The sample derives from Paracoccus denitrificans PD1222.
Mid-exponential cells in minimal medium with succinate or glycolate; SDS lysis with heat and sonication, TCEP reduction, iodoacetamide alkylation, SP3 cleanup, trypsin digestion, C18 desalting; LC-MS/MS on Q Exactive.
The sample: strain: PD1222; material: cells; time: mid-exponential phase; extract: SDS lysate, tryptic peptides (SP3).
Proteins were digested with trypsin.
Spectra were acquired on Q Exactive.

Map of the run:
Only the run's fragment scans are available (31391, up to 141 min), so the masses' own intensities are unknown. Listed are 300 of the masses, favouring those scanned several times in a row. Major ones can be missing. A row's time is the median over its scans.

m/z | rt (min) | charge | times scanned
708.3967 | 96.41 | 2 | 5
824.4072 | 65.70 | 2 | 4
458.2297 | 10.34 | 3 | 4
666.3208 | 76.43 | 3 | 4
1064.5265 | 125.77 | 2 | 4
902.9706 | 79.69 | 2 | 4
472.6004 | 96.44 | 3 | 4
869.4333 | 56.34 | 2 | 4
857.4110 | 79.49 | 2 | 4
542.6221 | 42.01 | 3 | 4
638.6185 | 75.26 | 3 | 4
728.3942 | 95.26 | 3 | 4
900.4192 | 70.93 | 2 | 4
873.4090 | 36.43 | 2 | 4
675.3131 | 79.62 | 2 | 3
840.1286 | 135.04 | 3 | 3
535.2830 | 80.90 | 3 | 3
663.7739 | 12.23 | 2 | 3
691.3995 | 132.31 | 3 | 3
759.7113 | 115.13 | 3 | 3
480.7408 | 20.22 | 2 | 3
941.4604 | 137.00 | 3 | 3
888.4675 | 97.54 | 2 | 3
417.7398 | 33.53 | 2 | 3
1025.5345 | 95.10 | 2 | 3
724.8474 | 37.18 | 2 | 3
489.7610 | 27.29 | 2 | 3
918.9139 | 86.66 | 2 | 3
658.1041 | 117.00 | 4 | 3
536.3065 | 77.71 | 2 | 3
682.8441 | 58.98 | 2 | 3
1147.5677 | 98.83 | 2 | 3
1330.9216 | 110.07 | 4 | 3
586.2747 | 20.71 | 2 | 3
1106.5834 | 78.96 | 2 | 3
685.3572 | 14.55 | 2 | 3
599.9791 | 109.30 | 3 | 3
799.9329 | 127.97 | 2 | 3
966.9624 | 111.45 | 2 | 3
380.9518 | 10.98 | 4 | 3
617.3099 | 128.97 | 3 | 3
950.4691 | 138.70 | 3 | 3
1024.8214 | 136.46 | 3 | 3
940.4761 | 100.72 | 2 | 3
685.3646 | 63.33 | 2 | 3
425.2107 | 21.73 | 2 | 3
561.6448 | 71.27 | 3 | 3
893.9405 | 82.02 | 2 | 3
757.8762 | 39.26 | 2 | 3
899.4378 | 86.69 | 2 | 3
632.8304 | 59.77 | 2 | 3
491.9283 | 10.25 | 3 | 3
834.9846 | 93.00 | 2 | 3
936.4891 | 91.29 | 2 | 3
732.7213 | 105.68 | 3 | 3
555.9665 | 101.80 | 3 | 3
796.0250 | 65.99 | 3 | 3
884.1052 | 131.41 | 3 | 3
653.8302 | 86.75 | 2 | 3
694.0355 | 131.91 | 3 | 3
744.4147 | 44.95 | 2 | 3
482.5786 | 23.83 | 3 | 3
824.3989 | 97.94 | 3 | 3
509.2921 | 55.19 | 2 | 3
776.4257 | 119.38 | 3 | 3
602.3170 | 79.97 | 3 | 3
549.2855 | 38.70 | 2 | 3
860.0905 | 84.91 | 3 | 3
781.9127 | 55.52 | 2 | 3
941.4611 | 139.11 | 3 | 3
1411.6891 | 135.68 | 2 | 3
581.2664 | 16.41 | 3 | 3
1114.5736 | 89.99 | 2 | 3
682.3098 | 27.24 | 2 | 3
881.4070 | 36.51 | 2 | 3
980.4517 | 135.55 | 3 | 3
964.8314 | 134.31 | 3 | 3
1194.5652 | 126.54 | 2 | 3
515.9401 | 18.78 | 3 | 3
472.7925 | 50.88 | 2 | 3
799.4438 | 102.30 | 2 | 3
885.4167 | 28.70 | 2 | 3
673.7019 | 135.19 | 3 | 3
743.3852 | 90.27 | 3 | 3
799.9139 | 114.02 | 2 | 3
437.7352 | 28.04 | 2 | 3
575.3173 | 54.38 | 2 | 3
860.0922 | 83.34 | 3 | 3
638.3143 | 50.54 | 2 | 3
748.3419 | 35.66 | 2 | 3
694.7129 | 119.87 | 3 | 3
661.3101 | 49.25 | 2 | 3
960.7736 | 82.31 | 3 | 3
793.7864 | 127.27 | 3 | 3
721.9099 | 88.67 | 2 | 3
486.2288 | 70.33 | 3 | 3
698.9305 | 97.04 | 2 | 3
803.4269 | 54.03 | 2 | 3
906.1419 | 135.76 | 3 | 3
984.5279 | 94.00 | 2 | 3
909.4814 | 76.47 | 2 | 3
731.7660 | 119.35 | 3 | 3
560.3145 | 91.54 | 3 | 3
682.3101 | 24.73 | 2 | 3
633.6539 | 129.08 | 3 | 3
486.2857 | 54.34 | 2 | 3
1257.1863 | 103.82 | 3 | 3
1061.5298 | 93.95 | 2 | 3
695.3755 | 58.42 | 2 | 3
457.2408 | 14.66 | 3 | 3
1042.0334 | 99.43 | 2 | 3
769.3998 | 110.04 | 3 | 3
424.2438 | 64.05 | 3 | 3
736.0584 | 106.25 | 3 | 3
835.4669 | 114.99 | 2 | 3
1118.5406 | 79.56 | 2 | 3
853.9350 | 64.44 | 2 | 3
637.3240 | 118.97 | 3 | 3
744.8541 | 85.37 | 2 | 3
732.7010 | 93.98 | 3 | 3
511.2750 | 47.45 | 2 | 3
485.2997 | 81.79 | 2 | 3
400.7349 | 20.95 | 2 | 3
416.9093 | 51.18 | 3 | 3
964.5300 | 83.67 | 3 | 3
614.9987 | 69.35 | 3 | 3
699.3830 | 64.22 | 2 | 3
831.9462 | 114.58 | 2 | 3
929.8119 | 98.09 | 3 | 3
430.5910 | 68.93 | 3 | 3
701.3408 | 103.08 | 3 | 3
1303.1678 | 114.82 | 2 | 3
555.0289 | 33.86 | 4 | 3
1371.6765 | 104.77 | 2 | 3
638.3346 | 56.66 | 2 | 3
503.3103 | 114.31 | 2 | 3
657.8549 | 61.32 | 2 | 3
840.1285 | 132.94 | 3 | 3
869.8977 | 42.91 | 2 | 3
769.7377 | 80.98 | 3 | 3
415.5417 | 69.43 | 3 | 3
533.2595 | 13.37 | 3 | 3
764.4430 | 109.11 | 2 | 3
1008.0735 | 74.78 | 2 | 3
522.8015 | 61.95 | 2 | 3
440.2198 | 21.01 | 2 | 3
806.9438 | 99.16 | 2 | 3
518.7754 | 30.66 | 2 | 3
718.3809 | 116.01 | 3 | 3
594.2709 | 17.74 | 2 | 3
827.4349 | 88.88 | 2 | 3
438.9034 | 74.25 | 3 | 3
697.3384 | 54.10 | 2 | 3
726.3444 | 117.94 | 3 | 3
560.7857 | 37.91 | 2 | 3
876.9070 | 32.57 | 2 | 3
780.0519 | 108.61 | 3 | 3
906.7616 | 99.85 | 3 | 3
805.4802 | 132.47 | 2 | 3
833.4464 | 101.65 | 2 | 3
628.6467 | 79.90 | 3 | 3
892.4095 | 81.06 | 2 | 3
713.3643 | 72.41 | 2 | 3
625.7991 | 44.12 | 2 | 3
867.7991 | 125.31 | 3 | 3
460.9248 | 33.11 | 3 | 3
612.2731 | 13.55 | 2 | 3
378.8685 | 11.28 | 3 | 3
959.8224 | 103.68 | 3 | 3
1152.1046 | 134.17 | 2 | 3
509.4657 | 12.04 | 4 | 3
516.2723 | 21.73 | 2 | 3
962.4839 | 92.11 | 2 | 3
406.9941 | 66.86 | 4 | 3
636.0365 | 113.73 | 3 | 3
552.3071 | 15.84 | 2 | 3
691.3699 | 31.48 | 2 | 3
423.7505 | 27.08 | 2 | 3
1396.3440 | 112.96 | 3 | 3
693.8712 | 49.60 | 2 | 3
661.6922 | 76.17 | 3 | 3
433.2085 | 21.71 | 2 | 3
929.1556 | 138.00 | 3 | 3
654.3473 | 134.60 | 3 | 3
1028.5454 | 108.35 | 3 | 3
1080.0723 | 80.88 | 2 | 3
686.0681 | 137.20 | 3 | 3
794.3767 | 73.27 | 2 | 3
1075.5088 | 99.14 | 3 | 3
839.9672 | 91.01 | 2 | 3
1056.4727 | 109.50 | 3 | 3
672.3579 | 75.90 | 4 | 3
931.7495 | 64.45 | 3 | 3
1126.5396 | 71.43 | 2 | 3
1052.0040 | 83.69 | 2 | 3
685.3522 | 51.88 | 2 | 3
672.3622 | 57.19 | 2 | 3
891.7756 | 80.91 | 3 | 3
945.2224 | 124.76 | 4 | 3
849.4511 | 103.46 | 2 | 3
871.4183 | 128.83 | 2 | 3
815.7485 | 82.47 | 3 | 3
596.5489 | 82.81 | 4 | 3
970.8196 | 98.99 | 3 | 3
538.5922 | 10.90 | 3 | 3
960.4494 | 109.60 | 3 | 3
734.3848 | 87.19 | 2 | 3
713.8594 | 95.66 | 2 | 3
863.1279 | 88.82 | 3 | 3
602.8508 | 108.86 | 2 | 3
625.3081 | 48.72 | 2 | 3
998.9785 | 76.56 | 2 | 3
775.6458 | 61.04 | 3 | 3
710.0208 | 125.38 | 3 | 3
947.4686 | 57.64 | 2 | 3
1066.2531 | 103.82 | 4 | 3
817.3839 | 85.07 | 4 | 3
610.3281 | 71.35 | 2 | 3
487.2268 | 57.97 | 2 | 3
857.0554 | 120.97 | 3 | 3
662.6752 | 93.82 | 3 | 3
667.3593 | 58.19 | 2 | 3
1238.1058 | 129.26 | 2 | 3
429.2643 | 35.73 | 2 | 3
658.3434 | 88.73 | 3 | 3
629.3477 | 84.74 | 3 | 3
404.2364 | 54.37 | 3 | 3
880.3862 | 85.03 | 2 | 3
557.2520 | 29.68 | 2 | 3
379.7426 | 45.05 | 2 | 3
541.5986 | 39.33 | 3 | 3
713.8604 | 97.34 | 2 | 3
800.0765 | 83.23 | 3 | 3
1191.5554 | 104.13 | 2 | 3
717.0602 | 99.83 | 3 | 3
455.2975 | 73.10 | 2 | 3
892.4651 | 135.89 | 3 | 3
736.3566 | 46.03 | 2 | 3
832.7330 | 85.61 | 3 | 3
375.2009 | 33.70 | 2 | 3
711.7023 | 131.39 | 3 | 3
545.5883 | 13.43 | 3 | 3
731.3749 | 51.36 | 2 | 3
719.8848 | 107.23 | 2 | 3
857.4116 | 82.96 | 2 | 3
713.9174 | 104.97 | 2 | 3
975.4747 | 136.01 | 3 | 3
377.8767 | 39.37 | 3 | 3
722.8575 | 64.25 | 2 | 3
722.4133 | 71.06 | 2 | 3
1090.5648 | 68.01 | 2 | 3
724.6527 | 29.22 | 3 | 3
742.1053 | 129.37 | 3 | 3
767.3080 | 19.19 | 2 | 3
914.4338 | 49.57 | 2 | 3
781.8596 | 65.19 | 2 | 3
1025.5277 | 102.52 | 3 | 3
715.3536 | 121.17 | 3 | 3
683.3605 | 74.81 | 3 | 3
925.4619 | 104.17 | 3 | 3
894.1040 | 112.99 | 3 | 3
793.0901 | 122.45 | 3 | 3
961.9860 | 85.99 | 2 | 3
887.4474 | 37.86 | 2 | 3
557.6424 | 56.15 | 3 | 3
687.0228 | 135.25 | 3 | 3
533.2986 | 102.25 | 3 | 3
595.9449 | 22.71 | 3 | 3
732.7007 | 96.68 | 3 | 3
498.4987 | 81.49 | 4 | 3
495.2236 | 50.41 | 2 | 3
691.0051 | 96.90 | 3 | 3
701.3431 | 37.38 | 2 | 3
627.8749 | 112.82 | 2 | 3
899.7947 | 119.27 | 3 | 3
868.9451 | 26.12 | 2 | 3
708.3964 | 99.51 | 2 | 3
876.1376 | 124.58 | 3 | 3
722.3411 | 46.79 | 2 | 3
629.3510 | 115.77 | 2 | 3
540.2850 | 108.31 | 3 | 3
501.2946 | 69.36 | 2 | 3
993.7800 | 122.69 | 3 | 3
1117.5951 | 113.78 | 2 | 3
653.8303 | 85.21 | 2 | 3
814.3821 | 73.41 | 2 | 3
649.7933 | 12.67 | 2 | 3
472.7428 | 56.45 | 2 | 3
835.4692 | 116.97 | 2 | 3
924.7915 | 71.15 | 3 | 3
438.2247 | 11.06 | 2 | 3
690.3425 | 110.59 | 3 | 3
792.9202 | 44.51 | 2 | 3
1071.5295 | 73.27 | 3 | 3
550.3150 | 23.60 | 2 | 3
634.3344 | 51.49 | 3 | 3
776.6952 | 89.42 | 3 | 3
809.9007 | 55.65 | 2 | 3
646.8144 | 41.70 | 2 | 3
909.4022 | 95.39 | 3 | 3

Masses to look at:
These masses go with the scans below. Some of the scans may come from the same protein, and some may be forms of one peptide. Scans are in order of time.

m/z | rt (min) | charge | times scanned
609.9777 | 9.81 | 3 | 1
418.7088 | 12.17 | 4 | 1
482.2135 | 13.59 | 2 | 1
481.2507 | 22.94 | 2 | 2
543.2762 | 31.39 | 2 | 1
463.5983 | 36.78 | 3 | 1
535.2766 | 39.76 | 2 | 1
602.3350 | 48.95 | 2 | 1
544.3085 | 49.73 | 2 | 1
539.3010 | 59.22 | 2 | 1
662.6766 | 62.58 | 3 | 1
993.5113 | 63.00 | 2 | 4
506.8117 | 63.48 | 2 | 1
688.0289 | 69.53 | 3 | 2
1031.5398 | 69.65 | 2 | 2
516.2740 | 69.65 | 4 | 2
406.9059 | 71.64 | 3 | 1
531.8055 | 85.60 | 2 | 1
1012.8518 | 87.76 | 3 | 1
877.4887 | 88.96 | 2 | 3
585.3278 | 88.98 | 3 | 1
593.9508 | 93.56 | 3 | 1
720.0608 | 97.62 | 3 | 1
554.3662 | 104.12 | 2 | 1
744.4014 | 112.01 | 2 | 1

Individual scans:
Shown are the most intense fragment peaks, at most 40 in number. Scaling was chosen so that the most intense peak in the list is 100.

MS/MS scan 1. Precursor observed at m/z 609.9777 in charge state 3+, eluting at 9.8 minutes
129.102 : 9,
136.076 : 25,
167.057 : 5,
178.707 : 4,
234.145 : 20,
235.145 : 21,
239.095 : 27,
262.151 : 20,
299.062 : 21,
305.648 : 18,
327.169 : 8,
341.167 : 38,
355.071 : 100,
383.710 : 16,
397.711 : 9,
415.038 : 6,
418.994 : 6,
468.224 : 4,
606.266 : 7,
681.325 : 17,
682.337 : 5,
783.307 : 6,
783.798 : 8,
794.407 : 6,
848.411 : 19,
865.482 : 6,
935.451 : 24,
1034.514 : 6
What it could be:
- RMGHAGAIVSGGKGDAESK	good
Protein: Succinate--CoA ligase [ADP-forming] subunit alpha (sucD, A1AZH6)
Peak identities: y1-H2O = 129.102 | y2 = 234.145 | b6^2 = 305.648 | b7^2 = 341.167 | b8^2 = 397.711 | y10^2 = 468.224 | y6 = 606.266 | b7 = 681.325 | b8 = 794.407 | y9 = 848.411 | y10 = 935.451 | y11 = 1034.514

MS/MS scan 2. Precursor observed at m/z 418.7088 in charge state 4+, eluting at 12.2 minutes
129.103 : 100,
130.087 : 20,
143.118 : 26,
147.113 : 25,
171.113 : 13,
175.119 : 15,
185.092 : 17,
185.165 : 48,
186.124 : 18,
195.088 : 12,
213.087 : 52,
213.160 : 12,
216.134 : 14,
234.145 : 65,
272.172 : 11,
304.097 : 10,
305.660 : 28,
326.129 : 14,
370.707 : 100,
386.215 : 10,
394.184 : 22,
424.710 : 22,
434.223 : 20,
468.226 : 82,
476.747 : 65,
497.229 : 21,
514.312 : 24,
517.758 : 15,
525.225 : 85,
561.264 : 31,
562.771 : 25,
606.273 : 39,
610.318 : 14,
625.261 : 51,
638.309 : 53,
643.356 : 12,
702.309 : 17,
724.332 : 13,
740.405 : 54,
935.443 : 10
Relative to scan 1, the neutral mass is about 156.11 Da lighter. The peaks in common include scan 1's y2, y6, y10 and y10^2. Shifted by that mass: scan 1's b7 to 525.225 (b6 here), b8 to 638.309 (b7 here).
What it could be:
- MGHAGAIVSGGKGDAESK	firm
Protein: Succinate--CoA ligase [ADP-forming] subunit alpha (sucD, A1AZH6)
Peak identities: y1-H2O = 129.103 | y1-NH3 = 130.087 | y1 = 147.113 | y2-H2O = 216.134 | y2 = 234.145 | b3 = 326.129 | y9^2 = 424.710 | y4 = 434.223 | y10^2 = 468.226 | a6 = 497.229 | y11^2 = 517.758 | b6 = 525.225 | y6 = 606.273 | a7 = 610.318 | b7 = 638.309 | y10 = 935.443
Likely co-fragmented peptide: MGDPDPEKNPR (3+, m/z 419.20): y1 = 175.119 | y2 = 272.172 | b3 = 304.097 | y3 = 386.215 | y4 = 514.312 | y5 = 643.356 | y6 = 740.405

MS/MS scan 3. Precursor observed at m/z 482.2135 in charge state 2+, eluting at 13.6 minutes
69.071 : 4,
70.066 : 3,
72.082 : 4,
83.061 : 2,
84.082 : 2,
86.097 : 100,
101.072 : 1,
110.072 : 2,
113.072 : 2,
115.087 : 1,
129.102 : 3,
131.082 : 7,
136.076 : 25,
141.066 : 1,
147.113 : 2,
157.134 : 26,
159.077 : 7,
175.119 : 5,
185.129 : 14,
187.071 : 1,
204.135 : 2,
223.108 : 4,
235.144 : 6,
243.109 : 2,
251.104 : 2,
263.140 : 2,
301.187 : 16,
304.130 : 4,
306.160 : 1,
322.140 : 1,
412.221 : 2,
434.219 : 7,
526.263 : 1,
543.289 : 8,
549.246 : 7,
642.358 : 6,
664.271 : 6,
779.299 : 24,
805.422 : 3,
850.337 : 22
What it could be:
- IADDDQMR	firm
Protein: Uncharacterized protein (Pden_1741, A1B2U4)
Peak identities: immonium L/I = 86.097 | immonium Q = 101.072 | a2 = 157.134 | y1 = 175.119 | b2 = 185.129 | int(AD) = 187.071 | y2 = 306.160 | y3 = 434.219 | y4 = 549.246 | y5 = 664.271 | y6 = 779.299 | y7 = 850.337
Likely co-fragmented peptide: ASYVNQPGK (2+, m/z 482.25): y1 = 147.113 | b2 = 159.077 | y2 = 204.135 | y3 = 301.187 | b3 = 322.140 | y5 = 543.289 | y6 = 642.358 | y7 = 805.422

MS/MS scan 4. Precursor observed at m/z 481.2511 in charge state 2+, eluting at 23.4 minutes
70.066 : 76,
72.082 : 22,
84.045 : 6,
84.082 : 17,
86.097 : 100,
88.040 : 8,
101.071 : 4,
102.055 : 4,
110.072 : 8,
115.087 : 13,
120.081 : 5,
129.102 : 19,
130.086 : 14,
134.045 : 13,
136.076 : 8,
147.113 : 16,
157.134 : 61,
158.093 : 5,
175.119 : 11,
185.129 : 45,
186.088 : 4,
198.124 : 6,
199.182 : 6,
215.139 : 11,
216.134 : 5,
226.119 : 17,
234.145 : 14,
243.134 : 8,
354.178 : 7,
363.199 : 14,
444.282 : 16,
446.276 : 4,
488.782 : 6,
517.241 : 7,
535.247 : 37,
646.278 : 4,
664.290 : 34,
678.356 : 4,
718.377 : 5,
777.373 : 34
What it could be:
- ALLEGDTSR	firm
Protein: Putative pre-16S rRNA nuclease (Pden_0510, A1AZC8)
Peak identities: immonium E-H2O = 84.045 | immonium L/I = 86.097 | immonium D = 88.040 | immonium E = 102.055 | a2 = 157.134 | y1-NH3 = 158.093 | y1 = 175.119 | b2 = 185.129 | int(LE-CO) = 215.139 | int(LE) = 243.134 | y3 = 363.199 | y5-H2O = 517.241 | y5 = 535.247 | y6-H2O = 646.278 | y6 = 664.290 | y7 = 777.373

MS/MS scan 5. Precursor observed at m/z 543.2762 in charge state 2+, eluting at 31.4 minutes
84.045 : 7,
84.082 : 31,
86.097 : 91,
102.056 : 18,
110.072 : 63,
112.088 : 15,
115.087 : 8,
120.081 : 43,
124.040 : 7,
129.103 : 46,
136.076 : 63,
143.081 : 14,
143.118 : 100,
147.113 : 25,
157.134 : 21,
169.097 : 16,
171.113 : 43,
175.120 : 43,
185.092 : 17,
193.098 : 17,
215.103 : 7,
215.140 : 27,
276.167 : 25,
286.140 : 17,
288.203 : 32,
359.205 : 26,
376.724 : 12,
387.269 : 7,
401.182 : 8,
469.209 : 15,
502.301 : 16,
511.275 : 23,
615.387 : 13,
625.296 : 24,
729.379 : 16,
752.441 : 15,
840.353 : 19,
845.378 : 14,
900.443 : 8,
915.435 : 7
What it could be:
- GM(ox)EHIDVLR	firm
Protein: Succinate--CoA ligase [ADP-forming] subunit alpha (sucD, A1AZH6)
Peak identities: immonium E-H2O = 84.045 | immonium L/I = 86.097 | immonium E = 102.056 | immonium H = 110.072 | immonium R-NH3 = 112.088 | y1 = 175.120 | y2 = 288.203 | y6^2 = 376.724 | y3 = 387.269 | y4 = 502.301 | precursor-CH4SO^2 = 511.275 | y5 = 615.387 | y6 = 752.441

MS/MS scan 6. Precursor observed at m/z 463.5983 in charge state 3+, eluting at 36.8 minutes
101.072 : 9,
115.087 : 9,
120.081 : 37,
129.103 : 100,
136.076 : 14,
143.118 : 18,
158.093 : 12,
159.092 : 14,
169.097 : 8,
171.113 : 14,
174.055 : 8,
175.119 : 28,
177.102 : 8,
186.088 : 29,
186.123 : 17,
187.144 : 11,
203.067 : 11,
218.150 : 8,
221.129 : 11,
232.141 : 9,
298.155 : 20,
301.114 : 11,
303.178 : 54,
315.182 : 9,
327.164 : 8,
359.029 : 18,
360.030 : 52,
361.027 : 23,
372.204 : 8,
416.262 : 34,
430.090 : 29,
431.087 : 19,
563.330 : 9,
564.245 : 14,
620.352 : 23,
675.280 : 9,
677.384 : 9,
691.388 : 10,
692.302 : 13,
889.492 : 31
What it could be:
- GKWKPTAGFIAGR	firm
Protein: Succinate--CoA ligase [ADP-forming] subunit alpha (sucD, A1AZH6)
Peak identities: immonium F = 120.081 | y1-NH3 = 158.093 | immonium W = 159.092 | b2-NH3 = 169.097 | y1 = 175.119 | b2 = 186.123 | y2 = 232.141 | y3 = 303.178 | int(PTAG) = 327.164 | b3 = 372.204 | y4 = 416.262 | y5 = 563.330 | y6 = 620.352 | y7 = 691.388 | y9 = 889.492

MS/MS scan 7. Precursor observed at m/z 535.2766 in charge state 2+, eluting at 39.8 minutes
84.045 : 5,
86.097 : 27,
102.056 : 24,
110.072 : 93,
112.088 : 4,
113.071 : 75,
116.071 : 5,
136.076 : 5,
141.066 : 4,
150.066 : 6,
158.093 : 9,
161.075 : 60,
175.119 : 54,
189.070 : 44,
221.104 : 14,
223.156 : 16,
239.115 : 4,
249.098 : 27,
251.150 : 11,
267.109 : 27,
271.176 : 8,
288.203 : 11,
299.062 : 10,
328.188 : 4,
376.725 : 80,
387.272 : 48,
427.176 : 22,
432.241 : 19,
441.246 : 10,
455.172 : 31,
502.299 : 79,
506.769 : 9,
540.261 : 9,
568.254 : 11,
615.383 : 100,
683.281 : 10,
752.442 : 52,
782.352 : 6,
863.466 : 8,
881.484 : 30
Against scan 5, the neutral mass is about 16.00 Da lighter. Recurring here: that scan's y1, y2, y3, y4, y5, y6 and y6^2.
What it could be:
- GMEHIDVLR	firm
Protein: Succinate--CoA ligase [ADP-forming] subunit alpha (sucD, A1AZH6)
Peak identities: immonium E-H2O = 84.045 | immonium L/I = 86.097 | immonium E = 102.056 | immonium H = 110.072 | immonium R-NH3 = 112.088 | y1-NH3 = 158.093 | a2 = 161.075 | y1 = 175.119 | b2 = 189.070 | int(HI-CO) = 223.156 | int(EH-CO) = 239.115 | int(EH-H2O) = 249.098 | int(HI) = 251.150 | int(EH) = 267.109 | y2-NH3 = 271.176 | y2 = 288.203 | int(IDV) = 328.188 | y6^2 = 376.725 | y3 = 387.272 | a4 = 427.176 | y7-H2O^2 = 432.241 | y7^2 = 441.246 | b4 = 455.172 | y4 = 502.299 | y8^2 = 506.769 | a5 = 540.261 | b5 = 568.254 | y5 = 615.383 | b6 = 683.281 | y6 = 752.442 | b7 = 782.352 | y7-H2O = 863.466 | y7 = 881.484

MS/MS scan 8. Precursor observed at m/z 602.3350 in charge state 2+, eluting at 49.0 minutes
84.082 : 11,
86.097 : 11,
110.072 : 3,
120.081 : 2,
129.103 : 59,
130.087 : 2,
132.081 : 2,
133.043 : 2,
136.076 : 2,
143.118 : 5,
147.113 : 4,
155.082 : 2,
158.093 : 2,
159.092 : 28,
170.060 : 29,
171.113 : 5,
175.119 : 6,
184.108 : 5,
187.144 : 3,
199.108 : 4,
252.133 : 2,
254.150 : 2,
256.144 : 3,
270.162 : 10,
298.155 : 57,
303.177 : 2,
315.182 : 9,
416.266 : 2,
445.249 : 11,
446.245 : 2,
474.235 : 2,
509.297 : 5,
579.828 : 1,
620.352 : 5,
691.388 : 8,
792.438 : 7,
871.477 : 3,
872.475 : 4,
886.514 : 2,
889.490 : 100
Relative to scan 6, the neutral mass is about 185.12 Da lighter. Shared peaks include that scan's y1, y3, y4, y6, y7 and y9.
What it could be:
- WKPTAGFIAGR	firm
Protein: Succinate--CoA ligase [ADP-forming] subunit alpha (sucD, A1AZH6)
Peak identities: immonium K-NH3 = 84.082 | immonium L/I = 86.097 | immonium F = 120.081 | y1-NH3 = 158.093 | immonium W = 159.092 | int(PT-CO) = 171.113 | y1 = 175.119 | int(PT) = 199.108 | b2-NH3 = 298.155 | y3 = 303.177 | b2 = 315.182 | y4 = 416.266 | y9^2 = 445.249 | int(PTAGF) = 474.235 | y10^2 = 509.297 | y6 = 620.352 | y7 = 691.388 | y8 = 792.438 | y9-H2O = 871.477 | y9 = 889.490

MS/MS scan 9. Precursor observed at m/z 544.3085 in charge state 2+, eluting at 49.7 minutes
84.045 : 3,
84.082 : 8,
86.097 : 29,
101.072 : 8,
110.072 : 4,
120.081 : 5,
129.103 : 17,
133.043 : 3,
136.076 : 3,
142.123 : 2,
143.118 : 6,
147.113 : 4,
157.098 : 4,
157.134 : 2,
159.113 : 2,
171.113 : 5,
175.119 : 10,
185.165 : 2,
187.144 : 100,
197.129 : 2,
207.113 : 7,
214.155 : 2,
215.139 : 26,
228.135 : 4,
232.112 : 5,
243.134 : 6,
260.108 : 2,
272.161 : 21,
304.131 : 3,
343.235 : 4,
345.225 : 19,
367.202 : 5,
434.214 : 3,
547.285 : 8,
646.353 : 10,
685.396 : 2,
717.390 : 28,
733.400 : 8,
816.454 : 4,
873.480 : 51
What it could be:
- TIGVAVSDGLR	firm
Protein: Putative pre-16S rRNA nuclease (Pden_0510, A1AZC8)
Peak identities: immonium L/I = 86.097 | int(GV-CO) = 129.103 | int(IG-CO) = 143.118 | int(GV) = 157.098 | int(IG) = 171.113 | y1 = 175.119 | a2 = 187.144 | b2-H2O = 197.129 | b2 = 215.139 | int(GVA) = 228.135 | b3 = 272.161 | y3 = 345.225 | y5 = 547.285 | y6 = 646.353 | y7 = 717.390 | y8 = 816.454 | y9 = 873.480

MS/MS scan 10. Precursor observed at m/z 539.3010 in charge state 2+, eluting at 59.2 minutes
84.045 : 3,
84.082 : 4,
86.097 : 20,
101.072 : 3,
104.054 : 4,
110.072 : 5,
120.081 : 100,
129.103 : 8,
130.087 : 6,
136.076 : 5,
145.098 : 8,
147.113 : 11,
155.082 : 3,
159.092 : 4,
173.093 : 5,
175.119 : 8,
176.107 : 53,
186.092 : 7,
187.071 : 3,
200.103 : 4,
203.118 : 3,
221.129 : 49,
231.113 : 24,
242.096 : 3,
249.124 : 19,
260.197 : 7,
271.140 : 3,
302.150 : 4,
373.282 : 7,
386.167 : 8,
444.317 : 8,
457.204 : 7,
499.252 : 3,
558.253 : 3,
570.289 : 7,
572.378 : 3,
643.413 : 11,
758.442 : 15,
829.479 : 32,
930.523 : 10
What it could be:
- FTADAQALLK	firm
Protein: Putative pre-16S rRNA nuclease (Pden_0510, A1AZC8)
Peak identities: immonium Q-NH3 = 84.045 | immonium K-NH3 = 84.082 | immonium L/I = 86.097 | immonium Q = 101.072 | immonium F = 120.081 | y1-H2O = 129.103 | y1-NH3 = 130.087 | int(TA-CO) = 145.098 | y1 = 147.113 | int(TA-H2O) = 155.082 | int(TA) = 173.093 | int(AD) = 187.071 | int(AQ) = 200.103 | a2 = 221.129 | b2-H2O = 231.113 | b2 = 249.124 | y2 = 260.197 | int(AQA) = 271.140 | b3-H2O = 302.150 | y3 = 373.282 | int(ADAQ) = 386.167 | y4 = 444.317 | y5 = 572.378 | y6 = 643.413 | y7 = 758.442 | y8 = 829.479 | y9 = 930.523

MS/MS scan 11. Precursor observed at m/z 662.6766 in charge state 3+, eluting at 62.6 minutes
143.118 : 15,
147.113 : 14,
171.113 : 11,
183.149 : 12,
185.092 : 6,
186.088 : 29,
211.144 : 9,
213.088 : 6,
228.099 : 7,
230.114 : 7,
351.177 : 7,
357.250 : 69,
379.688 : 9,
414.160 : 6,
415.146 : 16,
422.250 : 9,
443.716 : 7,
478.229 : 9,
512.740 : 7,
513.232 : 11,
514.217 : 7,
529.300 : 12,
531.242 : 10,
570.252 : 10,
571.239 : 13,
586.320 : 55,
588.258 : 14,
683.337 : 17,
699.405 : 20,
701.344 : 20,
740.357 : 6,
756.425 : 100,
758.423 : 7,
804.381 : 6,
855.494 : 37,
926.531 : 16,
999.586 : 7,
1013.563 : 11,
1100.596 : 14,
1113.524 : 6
What it could be:
- QTSDVGLGQSSAVGIGGDPIK	firm
Protein: Succinate--CoA ligase [ADP-forming] subunit alpha (sucD, A1AZH6)
Peak identities: int(GL-CO) = 143.118 | y1 = 147.113 | int(GL) = 171.113 | int(PI-CO) = 183.149 | int(GQ) = 186.088 | int(PI) = 211.144 | b2-NH3 = 213.088 | b2 = 230.114 | y3 = 357.250 | b4-H2O = 414.160 | b4-NH3 = 415.146 | b5-H2O = 513.232 | b5-NH3 = 514.217 | y5 = 529.300 | b5 = 531.242 | b6-H2O = 570.252 | b6-NH3 = 571.239 | y6 = 586.320 | b6 = 588.258 | b7-H2O = 683.337 | y7 = 699.405 | b7 = 701.344 | b8-H2O = 740.357 | y8 = 756.425 | y9 = 855.494 | y10 = 926.531 | y11 = 1013.563 | y12 = 1100.596 | b12-H2O = 1113.524

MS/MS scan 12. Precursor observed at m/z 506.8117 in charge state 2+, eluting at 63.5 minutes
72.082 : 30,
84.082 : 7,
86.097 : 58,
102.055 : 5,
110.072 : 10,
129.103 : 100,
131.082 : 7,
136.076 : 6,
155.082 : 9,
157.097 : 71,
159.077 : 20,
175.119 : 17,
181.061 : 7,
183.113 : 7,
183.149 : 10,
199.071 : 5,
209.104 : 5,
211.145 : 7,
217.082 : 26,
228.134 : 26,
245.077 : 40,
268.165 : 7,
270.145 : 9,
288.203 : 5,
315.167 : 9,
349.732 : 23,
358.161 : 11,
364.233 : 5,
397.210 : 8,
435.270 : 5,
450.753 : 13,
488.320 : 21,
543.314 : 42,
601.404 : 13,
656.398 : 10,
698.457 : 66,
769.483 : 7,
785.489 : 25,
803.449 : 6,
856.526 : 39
What it could be:
- GVASPLTVIR	firm
Protein: Putative pre-16S rRNA nuclease (Pden_0510, A1AZC8)
Peak identities: immonium V = 72.082 | immonium L/I = 86.097 | a2 = 129.103 | int(AS-CO) = 131.082 | b2 = 157.097 | int(AS) = 159.077 | y1 = 175.119 | int(PL-CO) = 183.149 | int(PL) = 211.145 | b3 = 228.134 | y2 = 288.203 | b4 = 315.167 | y6^2 = 349.732 | y4 = 488.320 | y5 = 601.404 | y6 = 698.457 | y7 = 785.489 | y8 = 856.526
Likely co-fragmented peptide: DELLPGLEK (2+, m/z 507.28): b2 = 245.077 | b3 = 358.161 | y5 = 543.314 | y6 = 656.398 | y7 = 769.483

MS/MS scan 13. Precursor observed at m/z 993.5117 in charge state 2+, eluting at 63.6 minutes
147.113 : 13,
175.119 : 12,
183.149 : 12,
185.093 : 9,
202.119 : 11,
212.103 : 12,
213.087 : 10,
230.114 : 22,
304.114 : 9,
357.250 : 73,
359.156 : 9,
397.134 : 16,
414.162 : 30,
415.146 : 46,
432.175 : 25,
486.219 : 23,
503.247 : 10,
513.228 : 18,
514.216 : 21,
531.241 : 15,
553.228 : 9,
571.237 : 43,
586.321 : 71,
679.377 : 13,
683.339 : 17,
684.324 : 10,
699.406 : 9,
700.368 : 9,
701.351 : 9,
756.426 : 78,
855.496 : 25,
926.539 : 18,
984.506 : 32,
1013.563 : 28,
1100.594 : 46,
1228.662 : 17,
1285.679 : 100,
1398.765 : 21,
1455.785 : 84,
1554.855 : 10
Same neutral mass as scan 11, at another charge. Recurring here: that scan's y3, y6, y7, y8, y9, y10, y11 and y12.
What it could be:
- QTSDVGLGQSSAVGIGGDPIK	firm
Protein: Succinate--CoA ligase [ADP-forming] subunit alpha (sucD, A1AZH6)
Peak identities: y1 = 147.113 | a2 = 202.119 | b2-H2O = 212.103 | b2-NH3 = 213.087 | b2 = 230.114 | int(TSD) = 304.114 | y3 = 357.250 | int(SDVG) = 359.156 | b4-H2O = 414.162 | b4-NH3 = 415.146 | b4 = 432.175 | a5 = 503.247 | b5-H2O = 513.228 | b5-NH3 = 514.216 | b5 = 531.241 | b6-NH3 = 571.237 | y6 = 586.321 | b7-H2O = 683.339 | b7-NH3 = 684.324 | y7 = 699.406 | b7 = 701.351 | y8 = 756.426 | y9 = 855.496 | y10 = 926.539 | precursor-H2O^2 = 984.506 | y11 = 1013.563 | y12 = 1100.594 | y13 = 1228.662 | y14 = 1285.679 | y15 = 1398.765 | y16 = 1455.785 | y17 = 1554.855

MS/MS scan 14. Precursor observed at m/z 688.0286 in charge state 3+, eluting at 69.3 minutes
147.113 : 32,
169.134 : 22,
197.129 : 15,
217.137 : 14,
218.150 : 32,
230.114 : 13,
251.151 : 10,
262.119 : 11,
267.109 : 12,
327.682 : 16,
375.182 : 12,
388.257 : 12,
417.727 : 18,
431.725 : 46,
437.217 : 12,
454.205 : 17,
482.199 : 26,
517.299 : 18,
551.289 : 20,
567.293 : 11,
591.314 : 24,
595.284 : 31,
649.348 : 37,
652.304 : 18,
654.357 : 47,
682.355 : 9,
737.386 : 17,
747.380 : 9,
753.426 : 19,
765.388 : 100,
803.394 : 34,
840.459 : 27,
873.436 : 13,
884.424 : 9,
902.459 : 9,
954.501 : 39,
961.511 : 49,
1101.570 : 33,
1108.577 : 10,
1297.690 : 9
What it could be:
- GGTEHLGLPVFNSVHEAVAK	firm
Protein: Succinate--CoA ligase [ADP-forming] subunit alpha (sucD, A1AZH6)
Peak identities: y1 = 147.113 | int(PV-CO) = 169.134 | int(PV) = 197.129 | y2 = 218.150 | int(HL) = 251.151 | int(FN) = 262.119 | int(EH) = 267.109 | y6^2 = 327.682 | y4 = 388.257 | b9^2 = 431.725 | int(EHLG) = 437.217 | a5 = 454.205 | b5 = 482.199 | y5 = 517.299 | y10^2 = 551.289 | a6 = 567.293 | b6 = 595.284 | y12^2 = 649.348 | b7 = 652.304 | y6 = 654.357 | precursor-NH3^3 = 682.355 | b8-H2O = 747.380 | y7 = 753.426 | b8 = 765.388 | y8 = 840.459 | b17^2 = 873.436 | y9 = 954.501 | b10 = 961.511 | y10 = 1101.570 | b11 = 1108.577 | y12 = 1297.690

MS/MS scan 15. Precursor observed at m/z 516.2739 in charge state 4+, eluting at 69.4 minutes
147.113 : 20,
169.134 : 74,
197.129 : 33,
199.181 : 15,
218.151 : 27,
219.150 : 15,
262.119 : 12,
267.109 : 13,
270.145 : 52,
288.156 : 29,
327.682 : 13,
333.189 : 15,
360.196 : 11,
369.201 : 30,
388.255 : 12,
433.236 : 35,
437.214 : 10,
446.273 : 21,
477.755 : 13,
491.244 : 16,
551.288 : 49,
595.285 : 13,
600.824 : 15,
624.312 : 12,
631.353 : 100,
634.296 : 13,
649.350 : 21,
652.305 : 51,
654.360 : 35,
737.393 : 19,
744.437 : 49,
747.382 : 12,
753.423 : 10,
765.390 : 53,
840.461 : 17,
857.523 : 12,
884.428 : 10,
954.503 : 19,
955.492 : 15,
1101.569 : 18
Same neutral mass as scan 14, at another charge and at about the same time. Recurring here: scan 14's y6, y6^2, y7, y8, y9, y10, y10^2 and y12^2.
What it could be:
- GGTEHLGLPVFNSVHEAVAK	firm
Protein: Succinate--CoA ligase [ADP-forming] subunit alpha (sucD, A1AZH6)
Peak identities: y1 = 147.113 | int(PV-CO) = 169.134 | int(PV) = 197.129 | y2 = 218.151 | int(FN) = 262.119 | int(EH) = 267.109 | y6^2 = 327.682 | y4 = 388.255 | y12^3 = 433.236 | int(EHLG) = 437.214 | y9^2 = 477.755 | y10^2 = 551.288 | b6 = 595.285 | y11^2 = 600.824 | a7 = 624.312 | b7-H2O = 634.296 | y12^2 = 649.350 | b7 = 652.305 | y6 = 654.360 | a8 = 737.393 | b8-H2O = 747.382 | y7 = 753.423 | b8 = 765.390 | y8 = 840.461 | y9 = 954.503 | y10 = 1101.569

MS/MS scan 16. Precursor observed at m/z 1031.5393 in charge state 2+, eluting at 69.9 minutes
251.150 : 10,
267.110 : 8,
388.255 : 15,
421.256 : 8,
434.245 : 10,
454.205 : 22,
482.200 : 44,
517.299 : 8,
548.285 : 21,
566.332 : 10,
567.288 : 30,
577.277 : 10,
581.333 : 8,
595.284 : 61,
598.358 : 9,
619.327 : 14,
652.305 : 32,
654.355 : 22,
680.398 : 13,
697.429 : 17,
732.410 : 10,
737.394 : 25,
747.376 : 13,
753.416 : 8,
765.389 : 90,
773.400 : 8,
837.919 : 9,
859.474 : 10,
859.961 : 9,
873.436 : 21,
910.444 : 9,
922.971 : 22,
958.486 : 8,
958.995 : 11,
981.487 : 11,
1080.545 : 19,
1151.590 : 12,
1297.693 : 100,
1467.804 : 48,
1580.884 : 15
Same neutral mass as scan 14, in a different charge state. Recurring here: scan 14's b6, b7, b8, b17^2, y4, y5, y6 and y12.
What it could be:
- GGTEHLGLPVFNSVHEAVAK	firm
Protein: Succinate--CoA ligase [ADP-forming] subunit alpha (sucD, A1AZH6)
Peak identities: int(HL) = 251.150 | int(EH) = 267.110 | y4 = 388.255 | int(HLGL) = 421.256 | a5 = 454.205 | b5 = 482.200 | y5 = 517.299 | a6 = 567.288 | b6-H2O = 577.277 | b6 = 595.284 | b7 = 652.305 | y6 = 654.355 | a8 = 737.394 | b8-H2O = 747.376 | b8 = 765.389 | b15^2 = 773.400 | b16^2 = 837.919 | y16^2 = 859.474 | b17^2 = 873.436 | b18^2 = 922.971 | b19^2 = 958.486 | b19^2 M+1 = 958.995 | y12 = 1297.693 | y14 = 1467.804 | y15 = 1580.884

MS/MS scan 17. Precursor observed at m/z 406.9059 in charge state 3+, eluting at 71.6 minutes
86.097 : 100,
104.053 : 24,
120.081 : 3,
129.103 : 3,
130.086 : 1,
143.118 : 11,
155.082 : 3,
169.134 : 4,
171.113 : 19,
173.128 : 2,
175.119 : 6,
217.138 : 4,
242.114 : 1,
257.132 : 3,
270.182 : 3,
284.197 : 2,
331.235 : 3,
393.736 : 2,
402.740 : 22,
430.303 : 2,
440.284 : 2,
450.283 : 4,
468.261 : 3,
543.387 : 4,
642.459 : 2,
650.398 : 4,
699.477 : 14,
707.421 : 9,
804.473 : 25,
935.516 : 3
What it could be:
- IGIMPGSIFKR	firm
Protein: Succinate--CoA ligase [ADP-forming] subunit alpha (sucD, A1AZH6)
Peak identities: immonium L/I = 86.097 | immonium M = 104.053 | immonium F = 120.081 | a2 = 143.118 | int(PG) = 155.082 | b2 = 171.113 | y1 = 175.119 | int(PGS) = 242.114 | b3 = 284.197 | y7-H2O^2 = 393.736 | y7^2 = 402.740 | y3 = 450.283 | y8^2 = 468.261 | y5 = 650.398 | y6 = 707.421 | y7 = 804.473 | y8 = 935.516
Likely co-fragmented peptide: IGVLVALK (2+, m/z 406.78): b3 = 270.182 | y3 = 331.235 | y4 = 430.303 | y5 = 543.387 | y6 = 642.459 | y7 = 699.477

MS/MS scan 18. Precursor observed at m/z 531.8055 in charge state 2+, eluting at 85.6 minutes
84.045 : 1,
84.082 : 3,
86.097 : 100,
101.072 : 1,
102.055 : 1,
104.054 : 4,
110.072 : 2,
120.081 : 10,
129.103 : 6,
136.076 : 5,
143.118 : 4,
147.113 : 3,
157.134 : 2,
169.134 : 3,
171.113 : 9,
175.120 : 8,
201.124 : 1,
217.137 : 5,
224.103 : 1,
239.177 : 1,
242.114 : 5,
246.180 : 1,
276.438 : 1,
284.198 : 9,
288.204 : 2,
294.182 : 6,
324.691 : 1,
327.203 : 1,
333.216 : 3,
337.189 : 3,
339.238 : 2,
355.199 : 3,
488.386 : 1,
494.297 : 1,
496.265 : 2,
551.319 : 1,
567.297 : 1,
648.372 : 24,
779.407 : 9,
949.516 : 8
Relative to scan 17, this peptide measures about 156.10 Da lighter. Shared peaks include that scan's b2 and b3. Shifted by that mass, divided by the ion's charge: scan 17's y3 to 294.182 (y2 here), y5 to 494.297 (y4 here), y6 to 551.319 (y5 here), y7 to 648.372 (y6 here), y7^2 to 324.691 (y6^2 here).
What it could be:
- IGIMPGSIFK	firm
Protein: Succinate--CoA ligase [ADP-forming] subunit alpha (sucD, A1AZH6)
Peak identities: immonium K-NH3 = 84.082 | immonium L/I = 86.097 | immonium M = 104.054 | immonium F = 120.081 | y1-H2O = 129.103 | a2 = 143.118 | y1 = 147.113 | b2 = 171.113 | int(SI) = 201.124 | int(PGS-H2O) = 224.103 | int(PGS) = 242.114 | b3 = 284.198 | y2 = 294.182 | y6^2 = 324.691 | int(PGSI) = 355.199 | y4 = 494.297 | y5 = 551.319 | y6 = 648.372 | y7 = 779.407 | y9 = 949.516

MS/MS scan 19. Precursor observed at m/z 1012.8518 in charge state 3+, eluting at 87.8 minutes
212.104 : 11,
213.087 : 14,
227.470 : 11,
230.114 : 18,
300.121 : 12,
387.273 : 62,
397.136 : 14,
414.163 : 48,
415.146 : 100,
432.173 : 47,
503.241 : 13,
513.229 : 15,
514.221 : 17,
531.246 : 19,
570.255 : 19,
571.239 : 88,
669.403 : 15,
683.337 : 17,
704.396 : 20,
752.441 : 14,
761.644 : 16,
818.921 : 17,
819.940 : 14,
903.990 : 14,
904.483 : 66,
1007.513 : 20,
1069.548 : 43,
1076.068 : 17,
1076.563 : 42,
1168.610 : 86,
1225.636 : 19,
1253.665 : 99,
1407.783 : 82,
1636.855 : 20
Against scan 13, this peptide measures about 1050.52 Da heavier. Shared peaks include scan 13's b2, b4 and b5. Shifted by that mass: scan 13's y3 to 1407.783 (y12 here), y6 to 1636.855 (y15 here).
What it could be:
- QTSDVGLGQSSAVGIGGDPIKGMEHIDVLR	good
Protein: Succinate--CoA ligase [ADP-forming] subunit alpha (sucD, A1AZH6)
Peak identities: b2-H2O = 212.104 | b2-NH3 = 213.087 | b2 = 230.114 | b3-NH3 = 300.121 | y3 = 387.273 | b4-H2O = 414.163 | b4-NH3 = 415.146 | b4 = 432.173 | b5-H2O = 513.229 | b5-NH3 = 514.221 | b5 = 531.246 | b6-H2O = 570.255 | b6-NH3 = 571.239 | b7-H2O = 683.337 | y12^2 = 704.396 | y6 = 752.441 | y15^2 = 818.921 | y17^2 = 903.990 | y9 = 1069.548 | y21^2 = 1076.068 | y21^2 M+1 = 1076.563 | y23^2 = 1168.610 | y25^2 = 1253.665 | y12 = 1407.783 | y15 = 1636.855

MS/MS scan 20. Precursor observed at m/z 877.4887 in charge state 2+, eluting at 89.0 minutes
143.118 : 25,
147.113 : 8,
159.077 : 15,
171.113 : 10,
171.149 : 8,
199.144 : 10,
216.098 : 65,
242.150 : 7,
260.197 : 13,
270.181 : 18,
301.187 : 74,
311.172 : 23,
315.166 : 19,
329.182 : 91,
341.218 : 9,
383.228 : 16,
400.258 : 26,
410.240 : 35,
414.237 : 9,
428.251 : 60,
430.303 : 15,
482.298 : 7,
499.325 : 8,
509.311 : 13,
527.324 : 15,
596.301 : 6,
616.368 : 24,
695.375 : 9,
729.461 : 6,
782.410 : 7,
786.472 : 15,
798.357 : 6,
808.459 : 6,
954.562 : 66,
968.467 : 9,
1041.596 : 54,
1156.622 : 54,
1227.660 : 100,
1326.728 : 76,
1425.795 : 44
What it could be:
- SAGIVVADSPAGLGEAVLK	firm
Protein: Succinate--CoA ligase [ADP-forming] subunit alpha (sucD, A1AZH6)
Peak identities: int(GI-CO) = 143.118 | y1 = 147.113 | b2 = 159.077 | int(GI) = 171.113 | int(VV-CO) = 171.149 | int(VV) = 199.144 | b3 = 216.098 | int(AGI) = 242.150 | y2 = 260.197 | int(GIV) = 270.181 | a4 = 301.187 | b4-H2O = 311.172 | b4 = 329.182 | int(AGIV) = 341.218 | a5 = 400.258 | b5-H2O = 410.240 | b5 = 428.251 | y4 = 430.303 | a6 = 499.325 | b6-H2O = 509.311 | b6 = 527.324 | y6 = 616.368 | b8-H2O = 695.375 | b9-H2O = 782.410 | y8 = 786.472 | y10 = 954.562 | y11 = 1041.596 | y12 = 1156.622 | y13 = 1227.660 | y14 = 1326.728 | y15 = 1425.795

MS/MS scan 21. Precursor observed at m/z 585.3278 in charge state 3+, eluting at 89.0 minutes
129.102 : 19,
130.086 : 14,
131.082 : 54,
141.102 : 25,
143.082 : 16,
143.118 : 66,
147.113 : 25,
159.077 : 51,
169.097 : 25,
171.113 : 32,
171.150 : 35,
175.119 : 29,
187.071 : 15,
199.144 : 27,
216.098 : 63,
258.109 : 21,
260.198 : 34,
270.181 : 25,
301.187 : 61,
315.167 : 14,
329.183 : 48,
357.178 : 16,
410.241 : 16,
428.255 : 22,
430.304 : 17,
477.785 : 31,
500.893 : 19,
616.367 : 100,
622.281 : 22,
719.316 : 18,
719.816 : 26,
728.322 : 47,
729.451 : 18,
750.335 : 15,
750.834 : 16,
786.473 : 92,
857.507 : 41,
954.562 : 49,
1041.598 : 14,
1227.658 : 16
The same neutral mass as scan 20, at another charge and at about the same time. The peaks in common include that scan's y1, y2, y4, y6, y8, y10, y11 and y13.
What it could be:
- SAGIVVADSPAGLGEAVLK	firm
Protein: Succinate--CoA ligase [ADP-forming] subunit alpha (sucD, A1AZH6)
Peak identities: y1-H2O = 129.102 | y1-NH3 = 130.086 | a2 = 131.082 | int(PA-CO) = 141.102 | int(GI-CO) = 143.118 | y1 = 147.113 | b2 = 159.077 | int(PA) = 169.097 | int(GI) = 171.113 | int(VV-CO) = 171.150 | int(AD) = 187.071 | int(VV) = 199.144 | b3 = 216.098 | int(GEA) = 258.109 | y2 = 260.198 | int(GIV) = 270.181 | a4 = 301.187 | b4 = 329.183 | int(GLGE) = 357.178 | b5-H2O = 410.241 | b5 = 428.255 | y4 = 430.304 | y10^2 = 477.785 | y6 = 616.367 | y7 = 729.451 | y8 = 786.473 | y9 = 857.507 | y10 = 954.562 | y11 = 1041.598 | y13 = 1227.658

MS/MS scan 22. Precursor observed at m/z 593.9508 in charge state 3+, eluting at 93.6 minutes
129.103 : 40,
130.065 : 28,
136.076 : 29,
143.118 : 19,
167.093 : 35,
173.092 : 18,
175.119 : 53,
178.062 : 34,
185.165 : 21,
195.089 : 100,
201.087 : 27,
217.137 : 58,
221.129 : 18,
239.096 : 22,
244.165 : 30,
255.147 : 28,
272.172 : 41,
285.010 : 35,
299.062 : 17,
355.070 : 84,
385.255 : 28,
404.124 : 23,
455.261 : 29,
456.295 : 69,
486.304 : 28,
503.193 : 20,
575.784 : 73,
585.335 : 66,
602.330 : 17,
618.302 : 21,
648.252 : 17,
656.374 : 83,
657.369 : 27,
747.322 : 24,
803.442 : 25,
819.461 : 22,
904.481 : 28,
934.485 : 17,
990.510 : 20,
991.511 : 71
What it could be:
- MIC(cam)ENVETFAEALPR	firm
Protein: Putative pre-16S rRNA nuclease (Pden_0510, A1AZC8)
Peak identities: y1 = 175.119 | a2 = 217.137 | y2-NH3 = 255.147 | y2 = 272.172 | y3 = 385.255 | int(C(cam)EN) = 404.124 | y4 = 456.295 | int(C(cam)ENV) = 503.193 | y5 = 585.335 | b5 = 648.252 | y6 = 656.374 | b6 = 747.322 | y7 = 803.442 | y8 = 904.481

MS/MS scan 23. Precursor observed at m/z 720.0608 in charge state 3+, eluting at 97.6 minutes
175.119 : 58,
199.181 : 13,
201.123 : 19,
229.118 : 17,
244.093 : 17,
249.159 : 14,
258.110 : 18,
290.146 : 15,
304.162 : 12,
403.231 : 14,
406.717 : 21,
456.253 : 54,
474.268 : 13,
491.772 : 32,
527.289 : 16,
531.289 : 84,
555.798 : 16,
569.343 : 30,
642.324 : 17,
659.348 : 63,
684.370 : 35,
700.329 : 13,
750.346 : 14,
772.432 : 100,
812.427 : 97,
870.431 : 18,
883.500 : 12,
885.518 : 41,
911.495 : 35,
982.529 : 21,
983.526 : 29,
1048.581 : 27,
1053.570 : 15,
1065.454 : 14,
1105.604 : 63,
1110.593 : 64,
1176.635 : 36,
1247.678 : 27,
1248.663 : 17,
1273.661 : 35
What it could be:
- RAEVIDQVAAGYILQGALDR	firm
Protein: Putative pre-16S rRNA nuclease (Pden_0510, A1AZC8)
Peak identities: y1 = 175.119 | int(EV-CO) = 201.123 | int(EV) = 229.118 | int(DQ) = 244.093 | y2 = 290.146 | y3 = 403.231 | b7^2 = 406.717 | b4 = 456.253 | y4 = 474.268 | b9^2 = 491.772 | b10^2 = 527.289 | y5 = 531.289 | b11^2 = 555.798 | b5 = 569.343 | y6-NH3 = 642.324 | y6 = 659.348 | b6 = 684.370 | y7 = 772.432 | b7 = 812.427 | a8 = 883.500 | y8 = 885.518 | b8 = 911.495 | b9 = 982.529 | b19-H2O^2 = 983.526 | y9 = 1048.581 | b10 = 1053.570 | y10 = 1105.604 | b11 = 1110.593 | y11 = 1176.635 | y12 = 1247.678 | b12 = 1273.661

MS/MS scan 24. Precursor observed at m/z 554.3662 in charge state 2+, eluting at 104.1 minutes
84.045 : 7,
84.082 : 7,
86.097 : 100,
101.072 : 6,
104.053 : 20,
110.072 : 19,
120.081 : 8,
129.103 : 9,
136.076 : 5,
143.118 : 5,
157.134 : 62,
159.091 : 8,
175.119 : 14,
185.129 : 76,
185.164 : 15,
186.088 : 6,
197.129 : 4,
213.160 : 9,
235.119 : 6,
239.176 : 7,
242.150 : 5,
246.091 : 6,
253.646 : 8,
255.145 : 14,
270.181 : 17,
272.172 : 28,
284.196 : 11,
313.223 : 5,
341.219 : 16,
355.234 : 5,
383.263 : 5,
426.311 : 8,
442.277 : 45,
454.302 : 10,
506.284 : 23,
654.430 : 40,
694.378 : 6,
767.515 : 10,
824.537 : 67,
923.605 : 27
What it could be:
- ALVGLVLGLPR	firm
Protein: Putative pre-16S rRNA nuclease (Pden_0510, A1AZC8)
Peak identities: immonium L/I = 86.097 | a2 = 157.134 | y1 = 175.119 | b2 = 185.129 | int(LV-CO) = 185.164 | int(LV) = 213.160 | y2-NH3 = 255.145 | int(LVG) = 270.181 | y2 = 272.172 | b3 = 284.196 | a4 = 313.223 | b4 = 341.219 | int(LVGL) = 383.263 | a5 = 426.311 | y4 = 442.277 | b5 = 454.302 | y6 = 654.430 | y7 = 767.515 | y8 = 824.537 | y9 = 923.605

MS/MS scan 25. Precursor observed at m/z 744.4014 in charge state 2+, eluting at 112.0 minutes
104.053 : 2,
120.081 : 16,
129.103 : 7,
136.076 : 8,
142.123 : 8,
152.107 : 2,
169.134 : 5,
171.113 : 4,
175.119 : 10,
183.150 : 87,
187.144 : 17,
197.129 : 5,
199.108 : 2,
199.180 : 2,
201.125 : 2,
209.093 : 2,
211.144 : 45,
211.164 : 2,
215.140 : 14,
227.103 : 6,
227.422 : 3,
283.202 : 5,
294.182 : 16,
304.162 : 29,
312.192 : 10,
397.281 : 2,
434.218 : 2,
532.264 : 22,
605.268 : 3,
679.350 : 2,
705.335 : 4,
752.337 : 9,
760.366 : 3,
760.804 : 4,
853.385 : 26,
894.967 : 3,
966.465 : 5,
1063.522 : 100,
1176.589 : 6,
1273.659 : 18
What it could be:
- LTPLPITFWDER	firm
Protein: Putative pre-16S rRNA nuclease (Pden_0510, A1AZC8)
Peak identities: immonium F = 120.081 | int(TP-CO) = 171.113 | y1 = 175.119 | int(PL-CO) = 183.150 | a2 = 187.144 | b2-H2O = 197.129 | int(TP) = 199.108 | int(PL) = 211.144 | b2 = 215.140 | b3-H2O = 294.182 | y2 = 304.162 | b3 = 312.192 | y8^2 = 532.264 | y4 = 605.268 | y11-NH3^2 = 679.350 | y5 = 752.337 | int(PITFWD) = 760.366 | y6 = 853.385 | y7 = 966.465 | y8 = 1063.522 | y10 = 1273.659

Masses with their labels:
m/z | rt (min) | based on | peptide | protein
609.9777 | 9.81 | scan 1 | RMGHAGAIVSGGKGDAESK | sucD
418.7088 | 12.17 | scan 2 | MGHAGAIVSGGKGDAESK | sucD
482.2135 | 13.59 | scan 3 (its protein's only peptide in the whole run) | IADDDQMR | Uncharacterized protein (A1B2U4) (rests on one peptide)
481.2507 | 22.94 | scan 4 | ALLEGDTSR | Pden_0510
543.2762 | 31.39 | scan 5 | GM(ox)EHIDVLR | sucD
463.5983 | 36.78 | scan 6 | GKWKPTAGFIAGR | sucD
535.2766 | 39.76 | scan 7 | GMEHIDVLR | sucD
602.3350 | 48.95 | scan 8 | WKPTAGFIAGR | sucD
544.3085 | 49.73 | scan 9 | TIGVAVSDGLR | Pden_0510
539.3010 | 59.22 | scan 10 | FTADAQALLK | Pden_0510
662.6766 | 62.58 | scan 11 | QTSDVGLGQSSAVGIGGDPIK | sucD
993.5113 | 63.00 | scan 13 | QTSDVGLGQSSAVGIGGDPIK | sucD
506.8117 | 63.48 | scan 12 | GVASPLTVIR | Pden_0510
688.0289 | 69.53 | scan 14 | GGTEHLGLPVFNSVHEAVAK | sucD
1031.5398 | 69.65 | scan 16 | GGTEHLGLPVFNSVHEAVAK | sucD
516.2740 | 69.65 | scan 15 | GGTEHLGLPVFNSVHEAVAK | sucD
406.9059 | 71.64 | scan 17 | IGIMPGSIFKR | sucD
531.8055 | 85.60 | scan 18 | IGIMPGSIFK | sucD
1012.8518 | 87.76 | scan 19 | QTSDVGLGQSSAVGIGGDPIKGMEHIDVLR | sucD
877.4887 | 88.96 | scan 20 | SAGIVVADSPAGLGEAVLK | sucD
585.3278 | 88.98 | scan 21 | SAGIVVADSPAGLGEAVLK | sucD
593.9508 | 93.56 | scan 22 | MIC(cam)ENVETFAEALPR | Pden_0510
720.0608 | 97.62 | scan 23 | RAEVIDQVAAGYILQGALDR | Pden_0510
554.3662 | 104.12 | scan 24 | ALVGLVLGLPR | Pden_0510
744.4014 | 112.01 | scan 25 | LTPLPITFWDER | Pden_0510

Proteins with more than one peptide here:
- Scans 1, 2, 5, 6, 7, 8, 11, 13, 14, 15, 16, 17, 18, 19, 20 and 21: 11 peptides of Succinate--CoA ligase [ADP-forming] subunit alpha (sucD, A1AZH6). These scans cover residues 44-63, 135-145, 164-193, 229-241, 248-266 and 272-290 of its 294 residues.
- Scans 4, 9, 10, 12, 22, 23, 24 and 25: 8 peptides of Putative pre-16S rRNA nuclease (Pden_0510, A1AZC8). These scans cover residues 1-15, 28-48, 52-61, 67-77, 100-111, 120-128 and 131-150 of its 158 residues.